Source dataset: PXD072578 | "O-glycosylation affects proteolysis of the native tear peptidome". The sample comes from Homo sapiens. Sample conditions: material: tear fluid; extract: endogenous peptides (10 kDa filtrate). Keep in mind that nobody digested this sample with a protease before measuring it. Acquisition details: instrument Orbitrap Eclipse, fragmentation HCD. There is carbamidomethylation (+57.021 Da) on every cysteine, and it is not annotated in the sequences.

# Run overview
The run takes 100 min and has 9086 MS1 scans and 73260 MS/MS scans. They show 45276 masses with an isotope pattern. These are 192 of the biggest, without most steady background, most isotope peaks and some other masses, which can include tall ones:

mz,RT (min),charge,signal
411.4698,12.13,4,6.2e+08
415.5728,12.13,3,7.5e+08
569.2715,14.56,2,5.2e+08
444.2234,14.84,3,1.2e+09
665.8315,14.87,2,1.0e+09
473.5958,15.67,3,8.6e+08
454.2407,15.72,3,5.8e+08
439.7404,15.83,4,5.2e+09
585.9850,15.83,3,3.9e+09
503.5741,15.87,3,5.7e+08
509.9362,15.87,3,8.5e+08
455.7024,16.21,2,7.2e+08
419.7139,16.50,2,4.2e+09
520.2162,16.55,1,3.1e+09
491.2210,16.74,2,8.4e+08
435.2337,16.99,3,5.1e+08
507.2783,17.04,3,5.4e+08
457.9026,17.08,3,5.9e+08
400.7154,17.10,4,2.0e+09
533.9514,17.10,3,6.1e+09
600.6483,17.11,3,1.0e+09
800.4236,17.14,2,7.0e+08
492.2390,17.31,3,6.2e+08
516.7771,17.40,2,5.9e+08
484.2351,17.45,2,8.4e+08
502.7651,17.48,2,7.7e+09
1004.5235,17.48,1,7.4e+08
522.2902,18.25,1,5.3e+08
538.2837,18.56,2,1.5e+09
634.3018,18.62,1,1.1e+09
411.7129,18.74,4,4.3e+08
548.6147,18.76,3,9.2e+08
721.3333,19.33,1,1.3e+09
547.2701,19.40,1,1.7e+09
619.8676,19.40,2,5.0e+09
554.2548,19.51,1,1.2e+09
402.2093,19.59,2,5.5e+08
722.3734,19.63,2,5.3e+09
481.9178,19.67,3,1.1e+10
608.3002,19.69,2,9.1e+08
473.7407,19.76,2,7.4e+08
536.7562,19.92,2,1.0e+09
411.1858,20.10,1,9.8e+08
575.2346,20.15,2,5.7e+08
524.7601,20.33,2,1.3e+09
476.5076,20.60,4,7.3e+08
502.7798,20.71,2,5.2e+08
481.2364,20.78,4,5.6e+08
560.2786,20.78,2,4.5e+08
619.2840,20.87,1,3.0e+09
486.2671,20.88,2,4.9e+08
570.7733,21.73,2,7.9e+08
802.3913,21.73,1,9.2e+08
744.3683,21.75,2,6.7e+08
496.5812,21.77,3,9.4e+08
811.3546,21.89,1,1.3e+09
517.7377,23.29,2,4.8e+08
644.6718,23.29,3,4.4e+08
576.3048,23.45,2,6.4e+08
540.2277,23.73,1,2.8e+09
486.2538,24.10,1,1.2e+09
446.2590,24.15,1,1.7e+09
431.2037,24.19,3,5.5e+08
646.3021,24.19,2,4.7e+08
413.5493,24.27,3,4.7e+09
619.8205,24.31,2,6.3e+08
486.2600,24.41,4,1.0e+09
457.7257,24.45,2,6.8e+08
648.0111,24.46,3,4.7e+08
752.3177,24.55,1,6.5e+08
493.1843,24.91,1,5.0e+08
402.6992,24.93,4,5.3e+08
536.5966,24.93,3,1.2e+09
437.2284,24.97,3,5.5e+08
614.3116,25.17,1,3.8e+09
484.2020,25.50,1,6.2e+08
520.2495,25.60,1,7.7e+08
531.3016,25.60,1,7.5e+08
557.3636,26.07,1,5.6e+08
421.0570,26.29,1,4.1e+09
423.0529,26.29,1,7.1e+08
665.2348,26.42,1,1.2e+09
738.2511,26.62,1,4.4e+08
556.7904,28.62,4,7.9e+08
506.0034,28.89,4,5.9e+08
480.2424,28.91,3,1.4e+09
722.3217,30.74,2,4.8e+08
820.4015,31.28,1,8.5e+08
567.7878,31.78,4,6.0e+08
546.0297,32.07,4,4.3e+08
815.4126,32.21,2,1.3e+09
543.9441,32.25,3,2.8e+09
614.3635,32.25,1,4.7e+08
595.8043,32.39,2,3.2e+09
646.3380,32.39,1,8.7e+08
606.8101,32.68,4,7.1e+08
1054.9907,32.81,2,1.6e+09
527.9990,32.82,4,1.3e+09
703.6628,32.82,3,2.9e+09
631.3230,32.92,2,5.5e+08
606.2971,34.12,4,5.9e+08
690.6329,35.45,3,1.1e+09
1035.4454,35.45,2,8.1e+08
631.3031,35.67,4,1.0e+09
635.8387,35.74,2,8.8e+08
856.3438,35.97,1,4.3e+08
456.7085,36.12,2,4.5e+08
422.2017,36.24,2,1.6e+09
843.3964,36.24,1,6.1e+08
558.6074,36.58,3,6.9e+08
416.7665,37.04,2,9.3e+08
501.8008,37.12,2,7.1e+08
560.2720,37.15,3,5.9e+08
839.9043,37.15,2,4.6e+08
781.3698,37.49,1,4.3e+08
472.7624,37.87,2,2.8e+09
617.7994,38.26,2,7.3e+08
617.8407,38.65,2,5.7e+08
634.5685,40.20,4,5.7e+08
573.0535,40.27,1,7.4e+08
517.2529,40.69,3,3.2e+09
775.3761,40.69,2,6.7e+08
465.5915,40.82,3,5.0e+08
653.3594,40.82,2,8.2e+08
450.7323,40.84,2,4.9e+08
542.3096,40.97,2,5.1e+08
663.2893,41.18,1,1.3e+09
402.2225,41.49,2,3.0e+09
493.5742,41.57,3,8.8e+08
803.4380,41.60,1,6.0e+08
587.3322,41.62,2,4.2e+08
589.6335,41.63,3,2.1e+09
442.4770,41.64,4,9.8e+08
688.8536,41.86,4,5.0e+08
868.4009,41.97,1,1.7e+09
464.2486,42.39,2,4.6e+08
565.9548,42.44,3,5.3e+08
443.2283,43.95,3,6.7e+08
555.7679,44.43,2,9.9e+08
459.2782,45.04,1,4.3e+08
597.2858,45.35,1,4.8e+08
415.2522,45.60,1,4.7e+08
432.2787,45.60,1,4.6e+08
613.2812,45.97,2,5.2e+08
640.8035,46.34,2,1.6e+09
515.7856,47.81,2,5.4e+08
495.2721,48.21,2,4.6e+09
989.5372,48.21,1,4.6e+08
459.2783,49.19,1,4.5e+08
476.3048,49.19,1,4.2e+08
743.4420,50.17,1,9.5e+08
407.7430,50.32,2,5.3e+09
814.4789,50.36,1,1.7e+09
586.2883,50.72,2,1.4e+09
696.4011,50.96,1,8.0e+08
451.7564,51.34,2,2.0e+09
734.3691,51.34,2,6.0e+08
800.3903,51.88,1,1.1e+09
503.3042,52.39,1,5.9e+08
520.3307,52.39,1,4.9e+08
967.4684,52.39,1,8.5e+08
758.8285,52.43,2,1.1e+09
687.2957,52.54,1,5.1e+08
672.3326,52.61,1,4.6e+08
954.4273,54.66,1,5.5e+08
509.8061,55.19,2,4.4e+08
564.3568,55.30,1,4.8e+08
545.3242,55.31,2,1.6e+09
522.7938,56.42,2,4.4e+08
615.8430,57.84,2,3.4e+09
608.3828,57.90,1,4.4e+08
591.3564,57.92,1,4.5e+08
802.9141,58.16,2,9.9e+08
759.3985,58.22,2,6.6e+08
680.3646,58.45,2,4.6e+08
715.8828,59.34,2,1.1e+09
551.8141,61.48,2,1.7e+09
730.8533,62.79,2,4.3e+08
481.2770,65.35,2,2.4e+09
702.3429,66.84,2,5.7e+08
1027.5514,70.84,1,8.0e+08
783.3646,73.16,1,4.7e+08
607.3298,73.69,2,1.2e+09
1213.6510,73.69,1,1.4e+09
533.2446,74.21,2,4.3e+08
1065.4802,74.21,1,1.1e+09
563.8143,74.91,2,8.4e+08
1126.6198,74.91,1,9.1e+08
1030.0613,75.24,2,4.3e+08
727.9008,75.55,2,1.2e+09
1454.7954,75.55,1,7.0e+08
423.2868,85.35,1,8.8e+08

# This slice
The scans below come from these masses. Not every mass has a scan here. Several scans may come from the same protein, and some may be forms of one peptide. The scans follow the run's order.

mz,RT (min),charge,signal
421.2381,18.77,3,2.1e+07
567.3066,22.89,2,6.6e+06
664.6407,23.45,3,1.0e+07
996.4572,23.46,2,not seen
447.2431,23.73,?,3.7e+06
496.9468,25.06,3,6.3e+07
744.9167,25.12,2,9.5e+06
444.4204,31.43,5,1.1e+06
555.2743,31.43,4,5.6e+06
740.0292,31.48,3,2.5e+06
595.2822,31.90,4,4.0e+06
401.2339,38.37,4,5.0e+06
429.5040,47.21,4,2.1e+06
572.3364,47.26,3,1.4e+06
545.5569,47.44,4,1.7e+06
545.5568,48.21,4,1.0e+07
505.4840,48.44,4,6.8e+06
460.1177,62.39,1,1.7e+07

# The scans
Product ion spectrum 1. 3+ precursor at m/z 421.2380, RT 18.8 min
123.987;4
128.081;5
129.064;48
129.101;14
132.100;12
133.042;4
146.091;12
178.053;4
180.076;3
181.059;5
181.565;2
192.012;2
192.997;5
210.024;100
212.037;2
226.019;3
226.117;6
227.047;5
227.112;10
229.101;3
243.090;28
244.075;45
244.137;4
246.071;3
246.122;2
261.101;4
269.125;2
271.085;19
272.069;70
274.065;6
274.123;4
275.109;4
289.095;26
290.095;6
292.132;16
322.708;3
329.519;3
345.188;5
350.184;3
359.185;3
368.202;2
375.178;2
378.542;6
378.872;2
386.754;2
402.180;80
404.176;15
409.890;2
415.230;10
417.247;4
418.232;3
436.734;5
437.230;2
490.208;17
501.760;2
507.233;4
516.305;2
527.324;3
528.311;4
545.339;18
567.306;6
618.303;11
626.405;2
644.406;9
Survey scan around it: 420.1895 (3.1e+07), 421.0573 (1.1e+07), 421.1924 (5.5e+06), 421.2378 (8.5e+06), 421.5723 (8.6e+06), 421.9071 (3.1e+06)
Best candidate: SRMDKVERLK (90%)
From: Lactotransferrin (LTF, P02788)
Interpreted peaks:
123.987;4 = ?
128.081;5 = ?
129.064;48 = ?
129.101;14 = y1-H2O
132.100;12 = ?
133.042;4 = ?
146.091;12 = ?
178.053;4 = ?
180.076;3 = ?
181.059;5 = ?
181.565;2 = ?
192.012;2 = ?
192.997;5 = ?
210.024;100 = ?
212.037;2 = ?
226.019;3 = ?
226.117;6 = ?
227.047;5 = ?
227.112;10 = b2-NH3
229.101;3 = ?
243.090;28 = ?
244.075;45 = ?
244.137;4 = b2
246.071;3 = ?
246.122;2 = ?
261.101;4 = ?
269.125;2 = ?
271.085;19 = ?
272.069;70 = ?
274.065;6 = ?
274.123;4 = ?
275.109;4 = ?
289.095;26 = ?
290.095;6 = ?
292.132;16 = ?
322.708;3 = y5^2
329.519;3 = ?
345.188;5 = ?
350.184;3 = b6-H2O^2
359.185;3 = b6^2
368.202;2 = ?
375.178;2 = b3
378.542;6 = ?
378.872;2 = ?
386.754;2 = y6^2
402.180;80 = ?
404.176;15 = ?
409.890;2 = ?
415.230;10 = prec-H2O^3
417.247;4 = ?
418.232;3 = ?
436.734;5 = ?
437.230;2 = ?
490.208;17 = b4
501.760;2 = b8^2
507.233;4 = ?
516.305;2 = ?
527.324;3 = y4-H2O
528.311;4 = y4-NH3
545.339;18 = y4
567.306;6 = ?
618.303;11 = b5
626.405;2 = y5-H2O
644.406;9 = y5

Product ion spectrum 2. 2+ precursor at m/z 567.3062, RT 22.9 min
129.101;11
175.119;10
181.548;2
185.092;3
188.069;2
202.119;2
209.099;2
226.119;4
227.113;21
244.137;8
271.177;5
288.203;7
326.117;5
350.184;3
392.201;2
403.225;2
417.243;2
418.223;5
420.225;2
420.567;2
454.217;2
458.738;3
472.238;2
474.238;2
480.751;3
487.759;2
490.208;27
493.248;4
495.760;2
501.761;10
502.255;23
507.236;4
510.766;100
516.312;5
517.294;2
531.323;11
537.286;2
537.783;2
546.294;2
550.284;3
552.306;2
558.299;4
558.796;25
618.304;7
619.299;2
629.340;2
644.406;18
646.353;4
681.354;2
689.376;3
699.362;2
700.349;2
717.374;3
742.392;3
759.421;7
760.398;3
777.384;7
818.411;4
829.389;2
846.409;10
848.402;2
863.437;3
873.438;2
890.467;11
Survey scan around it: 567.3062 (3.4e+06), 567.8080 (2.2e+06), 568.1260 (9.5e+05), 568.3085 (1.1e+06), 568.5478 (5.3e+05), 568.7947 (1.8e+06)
Compared with scan 1, the neutral mass is about 128.09 Da lighter. Shared peaks include scan 1's b2, b4, b5 and b8^2. Moved by the same mass: scan 1's y4 to 417.243 (y3 here), y5 to 516.312 (y4 here).
Best candidate: SRMDKVERL (99%)
From: Lactotransferrin (LTF, P02788)
Interpreted peaks:
129.101;11 = ?
175.119;10 = ?
181.548;2 = ?
185.092;3 = ?
188.069;2 = ?
202.119;2 = ?
209.099;2 = ?
226.119;4 = ?
227.113;21 = b2-NH3
244.137;8 = b2
271.177;5 = y2-NH3
288.203;7 = y2
326.117;5 = ?
350.184;3 = b6-H2O^2
392.201;2 = ?
403.225;2 = ?
417.243;2 = y3
418.223;5 = ?
420.225;2 = ?
420.567;2 = ?
454.217;2 = ?
458.738;3 = ?
472.238;2 = DKVE internal
474.238;2 = MDKV internal
480.751;3 = ?
487.759;2 = ?
490.208;27 = b4
493.248;4 = b8-NH3^2
495.760;2 = ?
501.761;10 = b8^2
502.255;23 = ?
507.236;4 = ?
510.766;100 = ?
516.312;5 = y4
517.294;2 = ?
531.323;11 = ?
537.286;2 = ?
537.783;2 = ?
546.294;2 = ?
550.284;3 = ?
552.306;2 = ?
558.299;4 = prec-H2O^2
558.796;25 = prec-NH3^2
618.304;7 = b5
619.299;2 = ?
629.340;2 = ?
644.406;18 = y5
646.353;4 = ?
681.354;2 = ?
689.376;3 = a6
699.362;2 = b6-H2O
700.349;2 = b6-NH3
717.374;3 = b6
742.392;3 = ?
759.421;7 = y6
760.398;3 = ?
777.384;7 = ?
818.411;4 = a7
829.389;2 = b7-NH3
846.409;10 = b7
848.402;2 = ?
863.437;3 = ?
873.438;2 = y7-NH3
890.467;11 = y7

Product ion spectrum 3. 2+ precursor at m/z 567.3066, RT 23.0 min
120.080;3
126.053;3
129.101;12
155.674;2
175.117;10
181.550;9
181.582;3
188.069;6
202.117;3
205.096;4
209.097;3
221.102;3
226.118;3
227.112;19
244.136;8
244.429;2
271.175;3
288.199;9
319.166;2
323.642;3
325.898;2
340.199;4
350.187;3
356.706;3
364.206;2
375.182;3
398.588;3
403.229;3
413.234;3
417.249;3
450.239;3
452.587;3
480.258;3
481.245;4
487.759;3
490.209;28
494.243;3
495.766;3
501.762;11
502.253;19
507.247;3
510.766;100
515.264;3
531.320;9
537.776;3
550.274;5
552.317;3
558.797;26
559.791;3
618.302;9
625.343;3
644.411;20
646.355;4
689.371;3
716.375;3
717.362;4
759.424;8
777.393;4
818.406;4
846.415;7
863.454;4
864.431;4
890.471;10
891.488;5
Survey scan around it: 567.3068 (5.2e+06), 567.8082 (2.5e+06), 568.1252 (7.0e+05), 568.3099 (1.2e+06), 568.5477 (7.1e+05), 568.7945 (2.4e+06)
Same precursor as scan 2 and at about the same time. Shared peaks include scan 2's b6, b7, b8^2, y2, y3, y5, y6 and y7.
Best candidate: SRMDKVERL (99%)
From: Lactotransferrin (LTF, P02788)
Interpreted peaks:
120.080;3 = ?
126.053;3 = ?
129.101;12 = ?
155.674;2 = ?
175.117;10 = ?
181.550;9 = ?
181.582;3 = ?
188.069;6 = ?
202.117;3 = ?
205.096;4 = ?
209.097;3 = ?
221.102;3 = ?
226.118;3 = ?
227.112;19 = b2-NH3
244.136;8 = b2
244.429;2 = ?
271.175;3 = y2-NH3
288.199;9 = y2
319.166;2 = ?
323.642;3 = ?
325.898;2 = ?
340.199;4 = ?
350.187;3 = b6-H2O^2
356.706;3 = ?
364.206;2 = ?
375.182;3 = b3
398.588;3 = ?
403.229;3 = ?
413.234;3 = ?
417.249;3 = y3
450.239;3 = ?
452.587;3 = ?
480.258;3 = ?
481.245;4 = ?
487.759;3 = ?
490.209;28 = b4
494.243;3 = ?
495.766;3 = ?
501.762;11 = b8^2
502.253;19 = ?
507.247;3 = ?
510.766;100 = ?
515.264;3 = ?
531.320;9 = ?
537.776;3 = ?
550.274;5 = ?
552.317;3 = ?
558.797;26 = prec-NH3^2
559.791;3 = ?
618.302;9 = b5
625.343;3 = ?
644.411;20 = y5
646.355;4 = ?
689.371;3 = a6
716.375;3 = ?
717.362;4 = b6
759.424;8 = y6
777.393;4 = ?
818.406;4 = ?
846.415;7 = b7
863.454;4 = ?
864.431;4 = ?
890.471;10 = y7
891.488;5 = ?

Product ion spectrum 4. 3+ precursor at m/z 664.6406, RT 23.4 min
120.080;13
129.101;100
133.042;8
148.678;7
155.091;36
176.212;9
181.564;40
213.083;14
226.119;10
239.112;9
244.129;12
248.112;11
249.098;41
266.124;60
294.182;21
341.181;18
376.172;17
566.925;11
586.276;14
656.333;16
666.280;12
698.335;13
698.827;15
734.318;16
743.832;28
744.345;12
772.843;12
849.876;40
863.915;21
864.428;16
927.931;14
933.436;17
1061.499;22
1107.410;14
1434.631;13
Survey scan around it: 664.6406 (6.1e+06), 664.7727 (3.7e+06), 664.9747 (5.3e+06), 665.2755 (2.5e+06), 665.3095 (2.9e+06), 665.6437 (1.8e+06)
Best candidate: HQQAKFGRNGSDCPDKF (90%)
From: Lactotransferrin (LTF, P02788)
Interpreted peaks:
120.080;13 = immonium F
129.101;100 = ?
133.042;8 = immonium C(cam)
148.678;7 = ?
155.091;36 = ?
176.212;9 = ?
181.564;40 = ?
213.083;14 = ?
226.119;10 = ?
239.112;9 = ?
244.129;12 = ?
248.112;11 = b2-H2O
249.098;41 = b2-NH3
266.124;60 = b2
294.182;21 = y2
341.181;18 = PDK internal
376.172;17 = b3-H2O
566.925;11 = ?
586.276;14 = ?
656.333;16 = ?
666.280;12 = y5
698.335;13 = ?
698.827;15 = ?
734.318;16 = ?
743.832;28 = b13^2
744.345;12 = ?
772.843;12 = ?
849.876;40 = b15^2
863.915;21 = y15^2
864.428;16 = ?
927.931;14 = y16^2
933.436;17 = ?
1061.499;22 = ?
1107.410;14 = ?
1434.631;13 = ?

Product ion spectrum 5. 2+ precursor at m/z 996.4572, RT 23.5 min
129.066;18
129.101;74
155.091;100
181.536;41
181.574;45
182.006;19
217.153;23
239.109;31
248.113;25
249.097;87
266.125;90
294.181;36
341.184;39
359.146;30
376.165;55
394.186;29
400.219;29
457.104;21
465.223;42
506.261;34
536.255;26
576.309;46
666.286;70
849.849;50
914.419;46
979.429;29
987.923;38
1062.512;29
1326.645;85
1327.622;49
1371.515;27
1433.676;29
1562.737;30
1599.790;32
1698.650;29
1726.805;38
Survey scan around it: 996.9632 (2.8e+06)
The same neutral mass as scan 4, in a different charge state and at about the same time. Recurring here: that scan's b2, y2 and y5.
Best candidate: HQQAKFGRNGSDCPDKF (90%)
From: Lactotransferrin (LTF, P02788)
Interpreted peaks:
129.066;18 = ?
129.101;74 = ?
155.091;100 = ?
181.536;41 = ?
181.574;45 = ?
182.006;19 = ?
217.153;23 = ?
239.109;31 = ?
248.113;25 = b2-H2O
249.097;87 = b2-NH3
266.125;90 = b2
294.181;36 = y2
341.184;39 = PDK internal
359.146;30 = ?
376.165;55 = ?
394.186;29 = b3
400.219;29 = ?
457.104;21 = ?
465.223;42 = b4
506.261;34 = y4
536.255;26 = ?
576.309;46 = ?
666.286;70 = y5
849.849;50 = ?
914.419;46 = ?
979.429;29 = ?
987.923;38 = ?
1062.512;29 = ?
1326.645;85 = b12
1327.622;49 = ?
1371.515;27 = ?
1433.676;29 = ?
1562.737;30 = ?
1599.790;32 = ?
1698.650;29 = ?
1726.805;38 = y15

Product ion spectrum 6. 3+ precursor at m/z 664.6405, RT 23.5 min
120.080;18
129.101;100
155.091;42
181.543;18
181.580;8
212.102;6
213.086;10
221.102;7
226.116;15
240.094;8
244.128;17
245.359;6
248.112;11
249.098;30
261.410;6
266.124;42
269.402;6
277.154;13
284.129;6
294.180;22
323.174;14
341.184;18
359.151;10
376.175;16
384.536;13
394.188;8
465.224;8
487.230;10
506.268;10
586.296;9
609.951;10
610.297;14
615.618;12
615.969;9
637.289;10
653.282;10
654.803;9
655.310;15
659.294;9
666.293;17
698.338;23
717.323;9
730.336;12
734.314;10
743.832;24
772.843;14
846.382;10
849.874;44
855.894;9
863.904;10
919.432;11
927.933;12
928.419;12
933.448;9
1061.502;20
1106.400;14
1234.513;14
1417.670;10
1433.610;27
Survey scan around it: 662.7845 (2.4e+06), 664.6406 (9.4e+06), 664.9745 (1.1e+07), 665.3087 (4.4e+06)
Same neutral mass as scan 5, at another charge and at about the same time. Shared peaks include that scan's b2, b3, b4, y2, y4 and y5.
Best candidate: HQQAKFGRNGSDCPDKF (90%)
From: Lactotransferrin (LTF, P02788)
Interpreted peaks:
120.080;18 = immonium F
129.101;100 = ?
155.091;42 = ?
181.543;18 = ?
181.580;8 = ?
212.102;6 = ?
213.086;10 = ?
221.102;7 = ?
226.116;15 = ?
240.094;8 = ?
244.128;17 = ?
245.359;6 = ?
248.112;11 = b2-H2O
249.098;30 = b2-NH3
261.410;6 = ?
266.124;42 = b2
269.402;6 = ?
277.154;13 = y2-NH3
284.129;6 = ?
294.180;22 = y2
323.174;14 = ?
341.184;18 = PDK internal
359.151;10 = ?
376.175;16 = b3-H2O
384.536;13 = ?
394.188;8 = b3
465.224;8 = b4
487.230;10 = ?
506.268;10 = y4
586.296;9 = ?
609.951;10 = ?
610.297;14 = ?
615.618;12 = ?
615.969;9 = ?
637.289;10 = ?
653.282;10 = ?
654.803;9 = b12-H2O^2
655.310;15 = b12-NH3^2
659.294;9 = ?
666.293;17 = y5
698.338;23 = ?
717.323;9 = ?
730.336;12 = ?
734.314;10 = ?
743.832;24 = b13^2
772.843;14 = ?
846.382;10 = ?
849.874;44 = b15^2
855.894;9 = ?
863.904;10 = y15^2
919.432;11 = y16-NH3^2
927.933;12 = y16^2
928.419;12 = ?
933.448;9 = ?
1061.502;20 = ?
1106.400;14 = ?
1234.513;14 = y11-H2O
1417.670;10 = ?
1433.610;27 = ?

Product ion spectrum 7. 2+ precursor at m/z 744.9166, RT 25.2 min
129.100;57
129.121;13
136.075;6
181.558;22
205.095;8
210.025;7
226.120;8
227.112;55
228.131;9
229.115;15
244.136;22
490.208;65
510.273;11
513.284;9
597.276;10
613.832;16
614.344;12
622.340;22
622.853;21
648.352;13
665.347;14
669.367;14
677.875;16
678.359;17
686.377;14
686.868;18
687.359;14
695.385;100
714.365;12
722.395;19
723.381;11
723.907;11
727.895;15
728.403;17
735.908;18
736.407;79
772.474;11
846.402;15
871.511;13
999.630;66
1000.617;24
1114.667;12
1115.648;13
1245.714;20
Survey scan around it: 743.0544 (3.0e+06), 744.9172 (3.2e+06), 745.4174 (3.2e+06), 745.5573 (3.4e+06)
Against scan 1, this peptide measures about 227.13 Da heavier. Recurring here: that scan's b2 and b4. Moved by the same mass: scan 1's y4 to 772.474 (y6 here).
Best candidate: SRMDKVERLKQV (99%)
From: Lactotransferrin (LTF, P02788)
Interpreted peaks:
129.100;57 = ?
129.121;13 = ?
136.075;6 = ?
181.558;22 = ?
205.095;8 = ?
210.025;7 = ?
226.120;8 = ?
227.112;55 = b2-NH3
228.131;9 = ?
229.115;15 = y2-NH3
244.136;22 = b2
490.208;65 = b4
510.273;11 = ?
513.284;9 = ?
597.276;10 = ?
613.832;16 = b10-NH3^2
614.344;12 = y10-H2O^2
622.340;22 = b10^2
622.853;21 = ?
648.352;13 = ?
665.347;14 = ?
669.367;14 = ?
677.875;16 = b11-NH3^2
678.359;17 = ?
686.377;14 = b11^2
686.868;18 = ?
687.359;14 = ?
695.385;100 = ?
714.365;12 = ?
722.395;19 = ?
723.381;11 = ?
723.907;11 = ?
727.895;15 = ?
728.403;17 = ?
735.908;18 = prec-H2O^2
736.407;79 = prec-NH3^2
772.474;11 = y6
846.402;15 = b7
871.511;13 = ?
999.630;66 = y8
1000.617;24 = ?
1114.667;12 = y9
1115.648;13 = ?
1245.714;20 = y10

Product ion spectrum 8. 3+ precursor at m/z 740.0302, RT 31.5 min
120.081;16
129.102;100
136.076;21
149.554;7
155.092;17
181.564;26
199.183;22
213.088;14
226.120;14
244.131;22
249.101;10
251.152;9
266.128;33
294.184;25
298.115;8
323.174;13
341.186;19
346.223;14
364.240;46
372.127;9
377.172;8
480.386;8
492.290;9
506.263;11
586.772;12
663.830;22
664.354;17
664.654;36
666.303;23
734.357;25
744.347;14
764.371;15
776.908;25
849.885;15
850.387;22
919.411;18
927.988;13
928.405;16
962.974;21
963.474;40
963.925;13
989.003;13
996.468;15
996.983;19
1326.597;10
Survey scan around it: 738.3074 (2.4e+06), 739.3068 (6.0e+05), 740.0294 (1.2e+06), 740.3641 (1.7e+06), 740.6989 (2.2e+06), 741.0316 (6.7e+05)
Against scan 4, the neutral mass is about 226.17 Da heavier. Recurring here: that scan's y2. Shifted by that mass, divided by the ion's charge: scan 4's b2 to 492.290 (b4 here), b15^2 to 962.974 (b17^2 here).
Best candidate: LLHQQAKFGRNGSDCPDKF (90%)
From: Lactotransferrin (LTF, P02788)
Interpreted peaks:
120.081;16 = immonium F
129.102;100 = ?
136.076;21 = ?
149.554;7 = ?
155.092;17 = ?
181.564;26 = ?
199.183;22 = a2
213.088;14 = ?
226.120;14 = ?
244.131;22 = ?
249.101;10 = ?
251.152;9 = ?
266.128;33 = ?
294.184;25 = y2
298.115;8 = ?
323.174;13 = ?
341.186;19 = PDK internal
346.223;14 = b3-H2O
364.240;46 = b3
372.127;9 = ?
377.172;8 = ?
480.386;8 = ?
492.290;9 = b4
506.263;11 = y4
586.772;12 = ?
663.830;22 = ?
664.354;17 = ?
664.654;36 = ?
666.303;23 = y5
734.357;25 = prec-NH3^3
744.347;14 = ?
764.371;15 = y13^2
776.908;25 = b14^2
849.885;15 = ?
850.387;22 = ?
919.411;18 = y16-NH3^2
927.988;13 = ?
928.405;16 = ?
962.974;21 = b17^2
963.474;40 = b17^2 M+1
963.925;13 = ?
989.003;13 = ?
996.468;15 = y17^2
996.983;19 = ?
1326.597;10 = ?

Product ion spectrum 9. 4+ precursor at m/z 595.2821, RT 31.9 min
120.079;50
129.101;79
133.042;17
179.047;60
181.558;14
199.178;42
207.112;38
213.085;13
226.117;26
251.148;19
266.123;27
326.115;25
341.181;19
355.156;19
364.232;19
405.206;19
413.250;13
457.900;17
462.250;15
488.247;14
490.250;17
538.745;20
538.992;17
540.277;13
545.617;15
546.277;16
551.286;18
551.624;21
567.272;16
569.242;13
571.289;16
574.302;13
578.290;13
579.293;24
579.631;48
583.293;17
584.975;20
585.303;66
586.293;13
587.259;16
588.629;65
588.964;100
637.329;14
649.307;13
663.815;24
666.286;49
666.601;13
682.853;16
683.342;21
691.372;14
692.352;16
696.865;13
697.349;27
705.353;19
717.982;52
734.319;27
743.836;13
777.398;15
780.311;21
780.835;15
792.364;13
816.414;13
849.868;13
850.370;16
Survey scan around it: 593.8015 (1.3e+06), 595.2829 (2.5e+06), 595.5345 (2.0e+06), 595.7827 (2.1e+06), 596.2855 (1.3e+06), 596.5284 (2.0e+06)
Best candidate: LLHQQAKFGRNGSDCPDKFC (90%)
From: Lactotransferrin (LTF, P02788)
Interpreted peaks:
120.079;50 = immonium F
129.101;79 = ?
133.042;17 = immonium C(cam)
179.047;60 = y1
181.558;14 = ?
199.178;42 = a2
207.112;38 = ?
213.085;13 = ?
226.117;26 = ?
251.148;19 = ?
266.123;27 = ?
326.115;25 = y2
341.181;19 = PDK internal
355.156;19 = ?
364.232;19 = b3
405.206;19 = ?
413.250;13 = ?
457.900;17 = ?
462.250;15 = ?
488.247;14 = PDKF internal
490.250;17 = ?
538.745;20 = ?
538.992;17 = ?
540.277;13 = ?
545.617;15 = ?
546.277;16 = ?
551.286;18 = ?
551.624;21 = ?
567.272;16 = ?
569.242;13 = ?
571.289;16 = ?
574.302;13 = ?
578.290;13 = ?
579.293;24 = ?
579.631;48 = ?
583.293;17 = ?
584.975;20 = ?
585.303;66 = ?
586.293;13 = ?
587.259;16 = ?
588.629;65 = ?
588.964;100 = ?
637.329;14 = ?
649.307;13 = ?
663.815;24 = ?
666.286;49 = y5
666.601;13 = ?
682.853;16 = ?
683.342;21 = ?
691.372;14 = ?
692.352;16 = ?
696.865;13 = ?
697.349;27 = ?
705.353;19 = ?
717.982;52 = y18^3
734.319;27 = ?
743.836;13 = ?
777.398;15 = ?
780.311;21 = y13^2
780.835;15 = ?
792.364;13 = ?
816.414;13 = ?
849.868;13 = ?
850.370;16 = ?

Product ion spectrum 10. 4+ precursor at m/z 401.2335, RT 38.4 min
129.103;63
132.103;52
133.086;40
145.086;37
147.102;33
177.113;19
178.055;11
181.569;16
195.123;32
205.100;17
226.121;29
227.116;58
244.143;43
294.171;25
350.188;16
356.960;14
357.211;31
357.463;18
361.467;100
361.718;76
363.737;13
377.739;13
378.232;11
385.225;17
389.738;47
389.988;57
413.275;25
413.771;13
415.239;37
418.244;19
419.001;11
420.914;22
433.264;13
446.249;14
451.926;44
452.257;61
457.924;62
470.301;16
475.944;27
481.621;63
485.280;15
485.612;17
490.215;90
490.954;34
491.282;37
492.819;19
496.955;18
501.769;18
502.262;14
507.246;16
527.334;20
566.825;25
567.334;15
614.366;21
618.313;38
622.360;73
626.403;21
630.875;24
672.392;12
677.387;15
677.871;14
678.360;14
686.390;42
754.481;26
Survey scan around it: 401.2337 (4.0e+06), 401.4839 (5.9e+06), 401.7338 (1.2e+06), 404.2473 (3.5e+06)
Against scan 7, the neutral mass is about 113.09 Da heavier. Shared peaks include scan 7's b2, b4 and b11^2.
Best candidate: SRMDKVERLKQVL (99%)
From: Lactotransferrin (LTF, P02788)
Interpreted peaks:
129.103;63 = ?
132.103;52 = y1
133.086;40 = ?
145.086;37 = ?
147.102;33 = ?
177.113;19 = ?
178.055;11 = ?
181.569;16 = ?
195.123;32 = ?
205.100;17 = ?
226.121;29 = ?
227.116;58 = b2-NH3
244.143;43 = b2
294.171;25 = ?
350.188;16 = b6-H2O^2
356.960;14 = ?
357.211;31 = ?
357.463;18 = ?
361.467;100 = ?
361.718;76 = ?
363.737;13 = ?
377.739;13 = ?
378.232;11 = ?
385.225;17 = VER internal
389.738;47 = ?
389.988;57 = ?
413.275;25 = ?
413.771;13 = ?
415.239;37 = b10^3
418.244;19 = ?
419.001;11 = ?
420.914;22 = ?
433.264;13 = ?
446.249;14 = ?
451.926;44 = ?
452.257;61 = ?
457.924;62 = b11^3
470.301;16 = y4-NH3
475.944;27 = ?
481.621;63 = ?
485.280;15 = ?
485.612;17 = ?
490.215;90 = b4
490.954;34 = b12^3
491.282;37 = ?
492.819;19 = y8^2
496.955;18 = ?
501.769;18 = b8^2
502.262;14 = ?
507.246;16 = ?
527.334;20 = ERLK internal
566.825;25 = ?
567.334;15 = ?
614.366;21 = y10^2
618.313;38 = b5
622.360;73 = b10^2
626.403;21 = ?
630.875;24 = ?
672.392;12 = ?
677.387;15 = b11-H2O^2
677.871;14 = b11-NH3^2
678.360;14 = ?
686.390;42 = b11^2
754.481;26 = ?

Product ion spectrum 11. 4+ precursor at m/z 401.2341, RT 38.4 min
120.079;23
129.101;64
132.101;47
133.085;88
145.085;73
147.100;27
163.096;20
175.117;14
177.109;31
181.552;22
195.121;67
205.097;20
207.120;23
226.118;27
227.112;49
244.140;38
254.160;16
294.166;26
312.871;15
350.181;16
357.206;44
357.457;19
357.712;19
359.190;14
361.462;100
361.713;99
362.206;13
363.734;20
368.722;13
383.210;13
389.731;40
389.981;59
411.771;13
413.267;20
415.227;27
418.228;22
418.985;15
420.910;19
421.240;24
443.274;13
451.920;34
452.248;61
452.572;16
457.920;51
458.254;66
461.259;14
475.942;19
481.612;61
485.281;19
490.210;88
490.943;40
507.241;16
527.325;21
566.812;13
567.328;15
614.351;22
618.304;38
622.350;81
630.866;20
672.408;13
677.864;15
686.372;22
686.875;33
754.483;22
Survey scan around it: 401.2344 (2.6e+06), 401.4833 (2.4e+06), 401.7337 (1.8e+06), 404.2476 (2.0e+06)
Same precursor as scan 10 and at about the same time. Recurring here: scan 10's b2, b4, b5, b10^2, b11^3, b12^3 and y1.
Best candidate: SRMDKVERLKQVL (99%)
From: Lactotransferrin (LTF, P02788)
Interpreted peaks:
120.079;23 = ?
129.101;64 = ?
132.101;47 = y1
133.085;88 = ?
145.085;73 = ?
147.100;27 = ?
163.096;20 = ?
175.117;14 = ?
177.109;31 = ?
181.552;22 = ?
195.121;67 = ?
205.097;20 = ?
207.120;23 = ?
226.118;27 = ?
227.112;49 = b2-NH3
244.140;38 = b2
254.160;16 = ?
294.166;26 = ?
312.871;15 = ?
350.181;16 = b6-H2O^2
357.206;44 = ?
357.457;19 = ?
357.712;19 = ?
359.190;14 = b6^2
361.462;100 = ?
361.713;99 = ?
362.206;13 = ?
363.734;20 = ?
368.722;13 = ?
383.210;13 = ?
389.731;40 = ?
389.981;59 = ?
411.771;13 = ?
413.267;20 = ?
415.227;27 = ?
418.228;22 = ?
418.985;15 = ?
420.910;19 = ?
421.240;24 = ?
443.274;13 = y7^2
451.920;34 = ?
452.248;61 = ?
452.572;16 = ?
457.920;51 = b11^3
458.254;66 = b11^3 M+1
461.259;14 = ?
475.942;19 = ?
481.612;61 = ?
485.281;19 = ?
490.210;88 = b4
490.943;40 = b12^3
507.241;16 = ?
527.325;21 = ERLK internal
566.812;13 = ?
567.328;15 = ?
614.351;22 = ?
618.304;38 = b5
622.350;81 = b10^2
630.866;20 = ?
672.408;13 = ?
677.864;15 = b11-NH3^2
686.372;22 = b11^2
686.875;33 = b11^2 M+1
754.483;22 = ?

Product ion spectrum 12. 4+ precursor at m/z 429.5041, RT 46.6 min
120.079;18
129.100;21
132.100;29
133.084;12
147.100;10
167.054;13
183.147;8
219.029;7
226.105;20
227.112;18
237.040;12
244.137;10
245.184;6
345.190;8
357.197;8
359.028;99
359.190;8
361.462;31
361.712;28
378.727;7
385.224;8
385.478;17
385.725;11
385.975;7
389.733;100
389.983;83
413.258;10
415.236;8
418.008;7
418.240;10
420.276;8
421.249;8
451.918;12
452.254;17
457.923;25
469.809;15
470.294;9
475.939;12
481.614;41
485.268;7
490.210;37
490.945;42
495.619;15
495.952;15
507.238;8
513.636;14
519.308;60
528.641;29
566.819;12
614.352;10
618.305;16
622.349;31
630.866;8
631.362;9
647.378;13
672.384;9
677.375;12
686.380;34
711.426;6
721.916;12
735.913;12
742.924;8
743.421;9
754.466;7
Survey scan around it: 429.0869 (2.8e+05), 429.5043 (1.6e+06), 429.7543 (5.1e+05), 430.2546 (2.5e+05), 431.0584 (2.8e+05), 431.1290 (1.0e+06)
Against scan 11, the neutral mass is about 113.08 Da heavier. Recurring here: that scan's b4, b5, b6^2, b10^2, b11^2, b11^3, b12^3 and y1.
Best candidate: SRMDKVERLKQVLL (99%)
From: Lactotransferrin (LTF, P02788)
Interpreted peaks:
120.079;18 = ?
129.100;21 = ?
132.100;29 = y1
133.084;12 = ?
147.100;10 = ?
167.054;13 = ?
183.147;8 = ?
219.029;7 = ?
226.105;20 = ?
227.112;18 = b2-NH3
237.040;12 = ?
244.137;10 = b2
245.184;6 = y2
345.190;8 = ?
357.197;8 = ?
359.028;99 = ?
359.190;8 = b6^2
361.462;31 = ?
361.712;28 = ?
378.727;7 = ?
385.224;8 = ?
385.478;17 = ?
385.725;11 = ?
385.975;7 = ?
389.733;100 = ?
389.983;83 = ?
413.258;10 = ?
415.236;8 = b10^3
418.008;7 = ?
418.240;10 = ?
420.276;8 = ?
421.249;8 = ?
451.918;12 = ?
452.254;17 = ?
457.923;25 = b11^3
469.809;15 = ?
470.294;9 = ?
475.939;12 = ?
481.614;41 = ?
485.268;7 = ?
490.210;37 = b4
490.945;42 = b12^3
495.619;15 = ?
495.952;15 = ?
507.238;8 = ?
513.636;14 = ?
519.308;60 = ?
528.641;29 = b13^3
566.819;12 = ?
614.352;10 = ?
618.305;16 = b5
622.349;31 = b10^2
630.866;8 = ?
631.362;9 = ?
647.378;13 = ?
672.384;9 = ?
677.375;12 = b11-H2O^2
686.380;34 = b11^2
711.426;6 = ?
721.916;12 = ?
735.913;12 = b12^2
742.924;8 = ?
743.421;9 = ?
754.466;7 = ?

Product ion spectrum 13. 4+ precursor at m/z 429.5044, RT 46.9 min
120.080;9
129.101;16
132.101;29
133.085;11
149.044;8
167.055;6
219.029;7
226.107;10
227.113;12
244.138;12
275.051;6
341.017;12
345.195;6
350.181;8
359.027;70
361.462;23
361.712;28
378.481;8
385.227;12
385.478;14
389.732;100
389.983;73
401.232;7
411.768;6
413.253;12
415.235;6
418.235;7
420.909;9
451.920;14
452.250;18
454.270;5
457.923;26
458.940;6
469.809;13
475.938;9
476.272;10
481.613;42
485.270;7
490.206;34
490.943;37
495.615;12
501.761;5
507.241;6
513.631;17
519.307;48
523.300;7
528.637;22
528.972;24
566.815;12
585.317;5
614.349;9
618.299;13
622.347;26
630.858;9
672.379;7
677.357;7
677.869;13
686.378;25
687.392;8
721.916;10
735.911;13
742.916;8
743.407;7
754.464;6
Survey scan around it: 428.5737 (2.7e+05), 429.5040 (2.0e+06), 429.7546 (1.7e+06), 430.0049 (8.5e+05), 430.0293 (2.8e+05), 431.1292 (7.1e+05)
The same precursor as scan 12 and at about the same time. Recurring here: scan 12's b10^2, b10^3, b11^2, b11^3, b12^2, b12^3, b13^3 and y1.
Best candidate: SRMDKVERLKQVLL (99%)
From: Lactotransferrin (LTF, P02788)
Interpreted peaks:
120.080;9 = ?
129.101;16 = ?
132.101;29 = y1
133.085;11 = ?
149.044;8 = ?
167.055;6 = ?
219.029;7 = ?
226.107;10 = ?
227.113;12 = b2-NH3
244.138;12 = b2
275.051;6 = ?
341.017;12 = ?
345.195;6 = ?
350.181;8 = b6-H2O^2
359.027;70 = ?
361.462;23 = ?
361.712;28 = ?
378.481;8 = ?
385.227;12 = ?
385.478;14 = ?
389.732;100 = ?
389.983;73 = ?
401.232;7 = ?
411.768;6 = ?
413.253;12 = ?
415.235;6 = b10^3
418.235;7 = ?
420.909;9 = ?
451.920;14 = ?
452.250;18 = ?
454.270;5 = ?
457.923;26 = b11^3
458.940;6 = ?
469.809;13 = ?
475.938;9 = ?
476.272;10 = ?
481.613;42 = ?
485.270;7 = ?
490.206;34 = b4
490.943;37 = b12^3
495.615;12 = ?
501.761;5 = b8^2
507.241;6 = ?
513.631;17 = ?
519.307;48 = ?
523.300;7 = ?
528.637;22 = b13^3
528.972;24 = b13^3 M+1
566.815;12 = ?
585.317;5 = ?
614.349;9 = ?
618.299;13 = b5
622.347;26 = b10^2
630.858;9 = ?
672.379;7 = ?
677.357;7 = ?
677.869;13 = b11-NH3^2
686.378;25 = b11^2
687.392;8 = ?
721.916;10 = ?
735.911;13 = b12^2
742.916;8 = ?
743.407;7 = ?
754.464;6 = ?

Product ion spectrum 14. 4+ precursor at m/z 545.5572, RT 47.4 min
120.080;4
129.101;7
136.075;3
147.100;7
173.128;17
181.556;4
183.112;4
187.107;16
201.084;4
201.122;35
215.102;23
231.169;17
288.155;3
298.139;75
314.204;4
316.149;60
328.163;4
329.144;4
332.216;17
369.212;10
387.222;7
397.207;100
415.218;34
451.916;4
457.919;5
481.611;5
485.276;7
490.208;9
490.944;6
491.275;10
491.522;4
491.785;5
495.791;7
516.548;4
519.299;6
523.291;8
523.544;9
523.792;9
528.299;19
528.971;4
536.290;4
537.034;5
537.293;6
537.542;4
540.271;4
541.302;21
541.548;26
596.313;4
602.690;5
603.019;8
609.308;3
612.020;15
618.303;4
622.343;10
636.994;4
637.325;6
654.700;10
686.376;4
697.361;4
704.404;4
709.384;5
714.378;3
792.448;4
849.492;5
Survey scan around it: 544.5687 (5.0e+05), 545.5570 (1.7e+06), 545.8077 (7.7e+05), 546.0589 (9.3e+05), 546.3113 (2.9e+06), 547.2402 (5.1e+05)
Relative to scan 13, the neutral mass is about 464.21 Da heavier. Shared peaks include scan 13's b4, b5, b10^2, b11^2, b11^3 and b12^3. Moved by the same mass: that scan's y1 to 596.313 (y5 here).
Best candidate: SRMDKVERLKQVLLHQQA (90%)
From: Lactotransferrin (LTF, P02788)
Interpreted peaks:
120.080;4 = ?
129.101;7 = ?
136.075;3 = ?
147.100;7 = ?
173.128;17 = ?
181.556;4 = ?
183.112;4 = ?
187.107;16 = ?
201.084;4 = y2-NH3
201.122;35 = ?
215.102;23 = ?
231.169;17 = ?
288.155;3 = ?
298.139;75 = ?
314.204;4 = ?
316.149;60 = ?
328.163;4 = ?
329.144;4 = y3-NH3
332.216;17 = ?
369.212;10 = ?
387.222;7 = ?
397.207;100 = ?
415.218;34 = ?
451.916;4 = ?
457.919;5 = b11^3
481.611;5 = ?
485.276;7 = ?
490.208;9 = b4
490.944;6 = b12^3
491.275;10 = b12^3 M+1
491.522;4 = ?
491.785;5 = ?
495.791;7 = ?
516.548;4 = ?
519.299;6 = ?
523.291;8 = ?
523.544;9 = ?
523.792;9 = ?
528.299;19 = ?
528.971;4 = ?
536.290;4 = ?
537.034;5 = ?
537.293;6 = ?
537.542;4 = ?
540.271;4 = ?
541.302;21 = prec-NH3^4
541.548;26 = prec-NH3^4 M+1
596.313;4 = y5
602.690;5 = ?
603.019;8 = ?
609.308;3 = ?
612.020;15 = b15^3
618.303;4 = b5
622.343;10 = b10^2
636.994;4 = ?
637.325;6 = ?
654.700;10 = b16^3
686.376;4 = b11^2
697.361;4 = ?
704.404;4 = ?
709.384;5 = ?
714.378;3 = ?
792.448;4 = b13^2
849.492;5 = ?

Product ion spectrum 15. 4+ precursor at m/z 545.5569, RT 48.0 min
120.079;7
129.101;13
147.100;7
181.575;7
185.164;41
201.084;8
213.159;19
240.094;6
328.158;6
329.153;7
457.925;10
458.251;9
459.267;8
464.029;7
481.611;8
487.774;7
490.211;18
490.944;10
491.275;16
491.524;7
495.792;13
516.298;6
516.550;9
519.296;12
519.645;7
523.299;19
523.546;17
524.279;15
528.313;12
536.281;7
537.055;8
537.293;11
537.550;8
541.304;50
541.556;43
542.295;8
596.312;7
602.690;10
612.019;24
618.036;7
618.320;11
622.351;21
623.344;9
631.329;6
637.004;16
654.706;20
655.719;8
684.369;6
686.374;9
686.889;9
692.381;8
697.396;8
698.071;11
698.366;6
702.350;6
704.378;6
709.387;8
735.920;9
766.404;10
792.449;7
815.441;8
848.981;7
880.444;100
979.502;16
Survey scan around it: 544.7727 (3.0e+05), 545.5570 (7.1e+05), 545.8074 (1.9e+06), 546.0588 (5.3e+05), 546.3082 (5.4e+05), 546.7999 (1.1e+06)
Same precursor as scan 14. The peaks in common include scan 14's b10^2, b11^2, b11^3, b12^3, b13^2, b15^3, b16^3 and y5.
Best candidate: SRMDKVERLKQVLLHQQA (99%)
From: Lactotransferrin (LTF, P02788)
Interpreted peaks:
120.079;7 = ?
129.101;13 = ?
147.100;7 = ?
181.575;7 = ?
185.164;41 = ?
201.084;8 = y2-NH3
213.159;19 = ?
240.094;6 = ?
328.158;6 = ?
329.153;7 = ?
457.925;10 = b11^3
458.251;9 = ?
459.267;8 = ?
464.029;7 = ?
481.611;8 = ?
487.774;7 = ?
490.211;18 = b4
490.944;10 = b12^3
491.275;16 = b12^3 M+1
491.524;7 = ?
495.792;13 = ?
516.298;6 = ?
516.550;9 = ?
519.296;12 = ?
519.645;7 = ?
523.299;19 = ?
523.546;17 = ?
524.279;15 = ?
528.313;12 = ?
536.281;7 = ?
537.055;8 = ?
537.293;11 = ?
537.550;8 = ?
541.304;50 = prec-NH3^4
541.556;43 = prec-NH3^4 M+1
542.295;8 = ?
596.312;7 = y5
602.690;10 = ?
612.019;24 = b15^3
618.036;7 = ?
618.320;11 = ?
622.351;21 = b10^2
623.344;9 = ?
631.329;6 = ?
637.004;16 = ?
654.706;20 = b16^3
655.719;8 = ?
684.369;6 = ?
686.374;9 = b11^2
686.889;9 = ?
692.381;8 = y6-NH3
697.396;8 = b17^3
698.071;11 = y17^3
698.366;6 = ?
702.350;6 = ?
704.378;6 = ?
709.387;8 = y6
735.920;9 = b12^2
766.404;10 = ?
792.449;7 = b13^2
815.441;8 = ?
848.981;7 = b14^2
880.444;100 = ?
979.502;16 = ?

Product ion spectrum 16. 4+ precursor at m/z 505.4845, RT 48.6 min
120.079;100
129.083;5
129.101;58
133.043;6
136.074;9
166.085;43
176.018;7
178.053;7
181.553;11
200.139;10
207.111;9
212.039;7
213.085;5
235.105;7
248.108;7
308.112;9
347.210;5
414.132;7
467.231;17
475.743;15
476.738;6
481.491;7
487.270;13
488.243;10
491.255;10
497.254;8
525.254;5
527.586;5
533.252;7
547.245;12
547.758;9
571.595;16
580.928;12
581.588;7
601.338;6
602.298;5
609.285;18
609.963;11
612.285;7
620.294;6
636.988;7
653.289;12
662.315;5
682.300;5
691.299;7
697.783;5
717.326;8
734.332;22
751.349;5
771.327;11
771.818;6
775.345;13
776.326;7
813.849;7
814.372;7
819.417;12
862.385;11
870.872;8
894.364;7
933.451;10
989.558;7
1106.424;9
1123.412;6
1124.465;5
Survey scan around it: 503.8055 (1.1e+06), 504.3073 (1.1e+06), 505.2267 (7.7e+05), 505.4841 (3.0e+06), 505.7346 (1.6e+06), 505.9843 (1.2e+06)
Best candidate: AKFGRNGSDCPDKFCLF (99%)
From: Lactotransferrin (LTF, P02788)
Interpreted peaks:
120.079;100 = immonium F
129.083;5 = ?
129.101;58 = ?
133.043;6 = immonium C(cam)
136.074;9 = ?
166.085;43 = y1
176.018;7 = ?
178.053;7 = ?
181.553;11 = ?
200.139;10 = b2
207.111;9 = ?
212.039;7 = ?
213.085;5 = ?
235.105;7 = ?
248.108;7 = ?
308.112;9 = ?
347.210;5 = b3
414.132;7 = ?
467.231;17 = b9^2
475.743;15 = ?
476.738;6 = ?
481.491;7 = ?
487.270;13 = ?
488.243;10 = ?
491.255;10 = ?
497.254;8 = ?
525.254;5 = ?
527.586;5 = b14^3
533.252;7 = ?
547.245;12 = b10^2
547.758;9 = ?
571.595;16 = ?
580.928;12 = b15^3
581.588;7 = ?
601.338;6 = ?
602.298;5 = ?
609.285;18 = ?
609.963;11 = ?
612.285;7 = ?
620.294;6 = ?
636.988;7 = ?
653.289;12 = b12^2
662.315;5 = ?
682.300;5 = ?
691.299;7 = ?
697.783;5 = ?
717.326;8 = b13^2
734.332;22 = ?
751.349;5 = ?
771.327;11 = ?
771.818;6 = ?
775.345;13 = ?
776.326;7 = ?
813.849;7 = ?
814.372;7 = ?
819.417;12 = ?
862.385;11 = b15-NH3^2
870.872;8 = b15^2
894.364;7 = ?
933.451;10 = b9
989.558;7 = ?
1106.424;9 = ?
1123.412;6 = ?
1124.465;5 = ?

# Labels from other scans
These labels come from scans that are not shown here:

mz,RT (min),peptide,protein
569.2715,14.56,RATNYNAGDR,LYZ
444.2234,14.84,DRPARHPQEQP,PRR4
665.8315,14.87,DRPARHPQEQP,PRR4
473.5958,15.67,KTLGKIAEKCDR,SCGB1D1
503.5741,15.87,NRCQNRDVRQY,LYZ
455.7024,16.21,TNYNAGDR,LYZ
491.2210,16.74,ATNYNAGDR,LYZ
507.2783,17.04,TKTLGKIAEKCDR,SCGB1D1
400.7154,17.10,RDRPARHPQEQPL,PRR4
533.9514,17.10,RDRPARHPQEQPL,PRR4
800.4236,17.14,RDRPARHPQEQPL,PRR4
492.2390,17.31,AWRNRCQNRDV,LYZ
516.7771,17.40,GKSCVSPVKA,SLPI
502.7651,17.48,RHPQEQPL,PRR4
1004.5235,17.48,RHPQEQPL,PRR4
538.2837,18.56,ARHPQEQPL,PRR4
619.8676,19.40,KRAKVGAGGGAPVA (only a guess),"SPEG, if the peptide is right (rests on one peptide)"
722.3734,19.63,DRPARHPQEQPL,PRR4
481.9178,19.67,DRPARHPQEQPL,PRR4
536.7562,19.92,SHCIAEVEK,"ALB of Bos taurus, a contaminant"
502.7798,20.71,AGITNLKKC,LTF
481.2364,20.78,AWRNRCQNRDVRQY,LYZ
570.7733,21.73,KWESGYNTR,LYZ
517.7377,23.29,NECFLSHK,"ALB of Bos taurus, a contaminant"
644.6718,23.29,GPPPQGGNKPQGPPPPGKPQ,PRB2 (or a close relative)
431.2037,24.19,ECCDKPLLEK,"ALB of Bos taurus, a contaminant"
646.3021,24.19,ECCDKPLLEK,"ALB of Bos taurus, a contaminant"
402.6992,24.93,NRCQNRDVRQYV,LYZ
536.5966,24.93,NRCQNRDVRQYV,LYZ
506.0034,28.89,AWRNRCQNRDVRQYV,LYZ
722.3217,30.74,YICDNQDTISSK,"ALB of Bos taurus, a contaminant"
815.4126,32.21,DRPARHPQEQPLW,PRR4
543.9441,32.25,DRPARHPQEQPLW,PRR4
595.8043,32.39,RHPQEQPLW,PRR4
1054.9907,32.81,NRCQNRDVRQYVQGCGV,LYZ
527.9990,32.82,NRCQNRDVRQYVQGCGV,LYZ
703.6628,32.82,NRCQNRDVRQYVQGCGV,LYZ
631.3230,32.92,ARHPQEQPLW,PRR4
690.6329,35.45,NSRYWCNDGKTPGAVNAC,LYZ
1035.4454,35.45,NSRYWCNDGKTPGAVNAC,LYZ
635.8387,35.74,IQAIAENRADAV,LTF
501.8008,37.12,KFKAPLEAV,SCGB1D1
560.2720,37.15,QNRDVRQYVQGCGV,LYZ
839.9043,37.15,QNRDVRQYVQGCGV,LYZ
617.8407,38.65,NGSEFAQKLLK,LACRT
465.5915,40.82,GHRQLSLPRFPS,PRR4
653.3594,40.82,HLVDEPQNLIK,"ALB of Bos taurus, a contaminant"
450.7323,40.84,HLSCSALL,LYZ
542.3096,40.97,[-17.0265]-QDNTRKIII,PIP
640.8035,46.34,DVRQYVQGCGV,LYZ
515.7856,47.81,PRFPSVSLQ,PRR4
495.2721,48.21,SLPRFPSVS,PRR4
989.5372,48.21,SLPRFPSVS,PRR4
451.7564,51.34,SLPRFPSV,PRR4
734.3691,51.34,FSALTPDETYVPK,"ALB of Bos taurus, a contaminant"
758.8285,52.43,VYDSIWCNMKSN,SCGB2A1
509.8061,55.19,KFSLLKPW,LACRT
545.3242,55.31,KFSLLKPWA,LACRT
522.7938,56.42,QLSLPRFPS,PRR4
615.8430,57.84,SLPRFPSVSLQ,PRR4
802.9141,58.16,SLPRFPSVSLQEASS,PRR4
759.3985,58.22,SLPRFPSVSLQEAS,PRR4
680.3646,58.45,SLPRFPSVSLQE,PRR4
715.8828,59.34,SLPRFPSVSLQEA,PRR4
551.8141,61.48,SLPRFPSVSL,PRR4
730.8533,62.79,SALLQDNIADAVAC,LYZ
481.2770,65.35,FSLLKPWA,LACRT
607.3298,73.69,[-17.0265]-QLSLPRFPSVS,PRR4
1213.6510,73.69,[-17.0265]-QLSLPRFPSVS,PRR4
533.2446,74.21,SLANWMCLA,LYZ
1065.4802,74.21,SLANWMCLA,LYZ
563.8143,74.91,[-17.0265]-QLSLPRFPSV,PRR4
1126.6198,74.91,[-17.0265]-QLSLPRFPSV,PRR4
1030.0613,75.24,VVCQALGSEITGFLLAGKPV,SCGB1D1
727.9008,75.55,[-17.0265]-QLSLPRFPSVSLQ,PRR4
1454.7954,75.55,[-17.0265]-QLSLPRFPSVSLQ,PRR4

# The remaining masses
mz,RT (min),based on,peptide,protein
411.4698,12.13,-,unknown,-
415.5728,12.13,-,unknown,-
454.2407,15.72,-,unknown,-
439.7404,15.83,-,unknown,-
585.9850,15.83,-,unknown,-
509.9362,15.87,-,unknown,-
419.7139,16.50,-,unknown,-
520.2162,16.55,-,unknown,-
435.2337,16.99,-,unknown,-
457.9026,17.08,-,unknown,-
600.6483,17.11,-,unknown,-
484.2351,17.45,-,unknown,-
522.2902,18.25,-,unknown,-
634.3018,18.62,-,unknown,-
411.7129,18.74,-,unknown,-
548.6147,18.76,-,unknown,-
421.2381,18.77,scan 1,SRMDKVERLK,LTF
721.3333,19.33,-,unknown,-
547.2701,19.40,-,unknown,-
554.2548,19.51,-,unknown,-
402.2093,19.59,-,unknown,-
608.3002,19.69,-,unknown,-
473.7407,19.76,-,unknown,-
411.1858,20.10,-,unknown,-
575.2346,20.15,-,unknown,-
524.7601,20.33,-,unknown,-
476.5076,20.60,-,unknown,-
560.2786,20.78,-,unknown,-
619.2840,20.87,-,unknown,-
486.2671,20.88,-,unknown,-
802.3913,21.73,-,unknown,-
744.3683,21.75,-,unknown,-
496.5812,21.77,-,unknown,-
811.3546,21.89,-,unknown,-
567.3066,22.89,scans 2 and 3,SRMDKVERL,LTF
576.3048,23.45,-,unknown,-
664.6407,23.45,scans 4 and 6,HQQAKFGRNGSDCPDKF,LTF
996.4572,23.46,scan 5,HQQAKFGRNGSDCPDKF,LTF
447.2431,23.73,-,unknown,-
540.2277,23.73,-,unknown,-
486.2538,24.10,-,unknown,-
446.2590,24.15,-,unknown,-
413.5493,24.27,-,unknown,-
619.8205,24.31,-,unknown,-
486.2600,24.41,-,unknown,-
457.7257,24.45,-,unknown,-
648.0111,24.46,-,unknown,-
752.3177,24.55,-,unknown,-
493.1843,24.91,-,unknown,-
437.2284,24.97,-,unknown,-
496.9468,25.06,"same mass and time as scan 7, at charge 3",SRMDKVERLKQV,LTF
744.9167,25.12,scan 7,SRMDKVERLKQV,LTF
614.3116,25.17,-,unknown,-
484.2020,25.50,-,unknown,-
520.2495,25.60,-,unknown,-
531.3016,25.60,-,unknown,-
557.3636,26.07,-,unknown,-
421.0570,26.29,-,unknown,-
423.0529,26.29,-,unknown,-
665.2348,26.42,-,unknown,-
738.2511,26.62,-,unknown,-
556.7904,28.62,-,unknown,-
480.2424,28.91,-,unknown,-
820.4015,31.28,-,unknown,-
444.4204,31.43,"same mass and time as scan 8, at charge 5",LLHQQAKFGRNGSDCPDKF,LTF
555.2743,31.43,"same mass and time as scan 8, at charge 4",LLHQQAKFGRNGSDCPDKF,LTF
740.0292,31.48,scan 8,LLHQQAKFGRNGSDCPDKF,LTF
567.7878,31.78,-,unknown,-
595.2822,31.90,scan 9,LLHQQAKFGRNGSDCPDKFC,LTF
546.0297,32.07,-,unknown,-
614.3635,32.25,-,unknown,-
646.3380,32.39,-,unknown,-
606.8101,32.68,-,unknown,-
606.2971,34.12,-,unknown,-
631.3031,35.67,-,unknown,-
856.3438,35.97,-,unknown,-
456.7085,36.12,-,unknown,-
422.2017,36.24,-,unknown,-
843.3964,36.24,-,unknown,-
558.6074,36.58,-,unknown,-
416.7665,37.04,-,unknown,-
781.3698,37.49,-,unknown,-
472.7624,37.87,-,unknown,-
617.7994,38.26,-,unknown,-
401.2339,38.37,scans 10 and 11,SRMDKVERLKQVL,LTF
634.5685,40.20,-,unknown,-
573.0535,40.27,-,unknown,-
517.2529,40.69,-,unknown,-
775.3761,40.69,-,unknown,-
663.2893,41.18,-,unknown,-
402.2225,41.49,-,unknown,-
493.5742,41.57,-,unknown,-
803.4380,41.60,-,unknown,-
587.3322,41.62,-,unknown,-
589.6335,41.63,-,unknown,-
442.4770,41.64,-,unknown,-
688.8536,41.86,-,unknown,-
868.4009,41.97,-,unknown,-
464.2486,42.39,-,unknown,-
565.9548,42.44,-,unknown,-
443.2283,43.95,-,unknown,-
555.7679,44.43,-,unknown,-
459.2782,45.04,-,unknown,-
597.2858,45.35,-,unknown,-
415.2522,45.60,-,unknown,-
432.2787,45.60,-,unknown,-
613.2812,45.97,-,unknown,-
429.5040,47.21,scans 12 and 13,SRMDKVERLKQVLL,LTF
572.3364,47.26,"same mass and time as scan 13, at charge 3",SRMDKVERLKQVLL,LTF
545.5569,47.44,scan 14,SRMDKVERLKQVLLHQQA,LTF
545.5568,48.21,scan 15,SRMDKVERLKQVLLHQQA,LTF
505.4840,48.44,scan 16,AKFGRNGSDCPDKFCLF,LTF
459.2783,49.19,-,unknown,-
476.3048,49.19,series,"probably an ethoxylated polymer, one of a series 44.026 Da apart in neutral mass",-
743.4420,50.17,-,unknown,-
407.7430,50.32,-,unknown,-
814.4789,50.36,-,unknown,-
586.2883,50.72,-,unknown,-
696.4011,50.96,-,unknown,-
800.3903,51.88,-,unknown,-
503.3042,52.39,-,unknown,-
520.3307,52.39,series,"probably an ethoxylated polymer, one of a series 44.026 Da apart in neutral mass",-
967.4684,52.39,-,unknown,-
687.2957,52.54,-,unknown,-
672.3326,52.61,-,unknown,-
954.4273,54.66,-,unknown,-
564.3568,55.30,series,"probably an ethoxylated polymer, one of a series 44.026 Da apart in neutral mass",-
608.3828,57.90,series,"probably an ethoxylated polymer, one of a series 44.026 Da apart in neutral mass",-
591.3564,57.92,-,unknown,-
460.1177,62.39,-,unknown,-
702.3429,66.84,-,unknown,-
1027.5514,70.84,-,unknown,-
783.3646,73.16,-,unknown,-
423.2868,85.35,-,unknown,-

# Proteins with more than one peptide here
- Scans 1, 2, 3, 4, 5, 6, 7, 8, 9, 10, 11, 12, 13, 14, 15 and 16: 10 peptides of Lactotransferrin (LTF, P02788). These scans cover residues 620-653 of its 710 residues.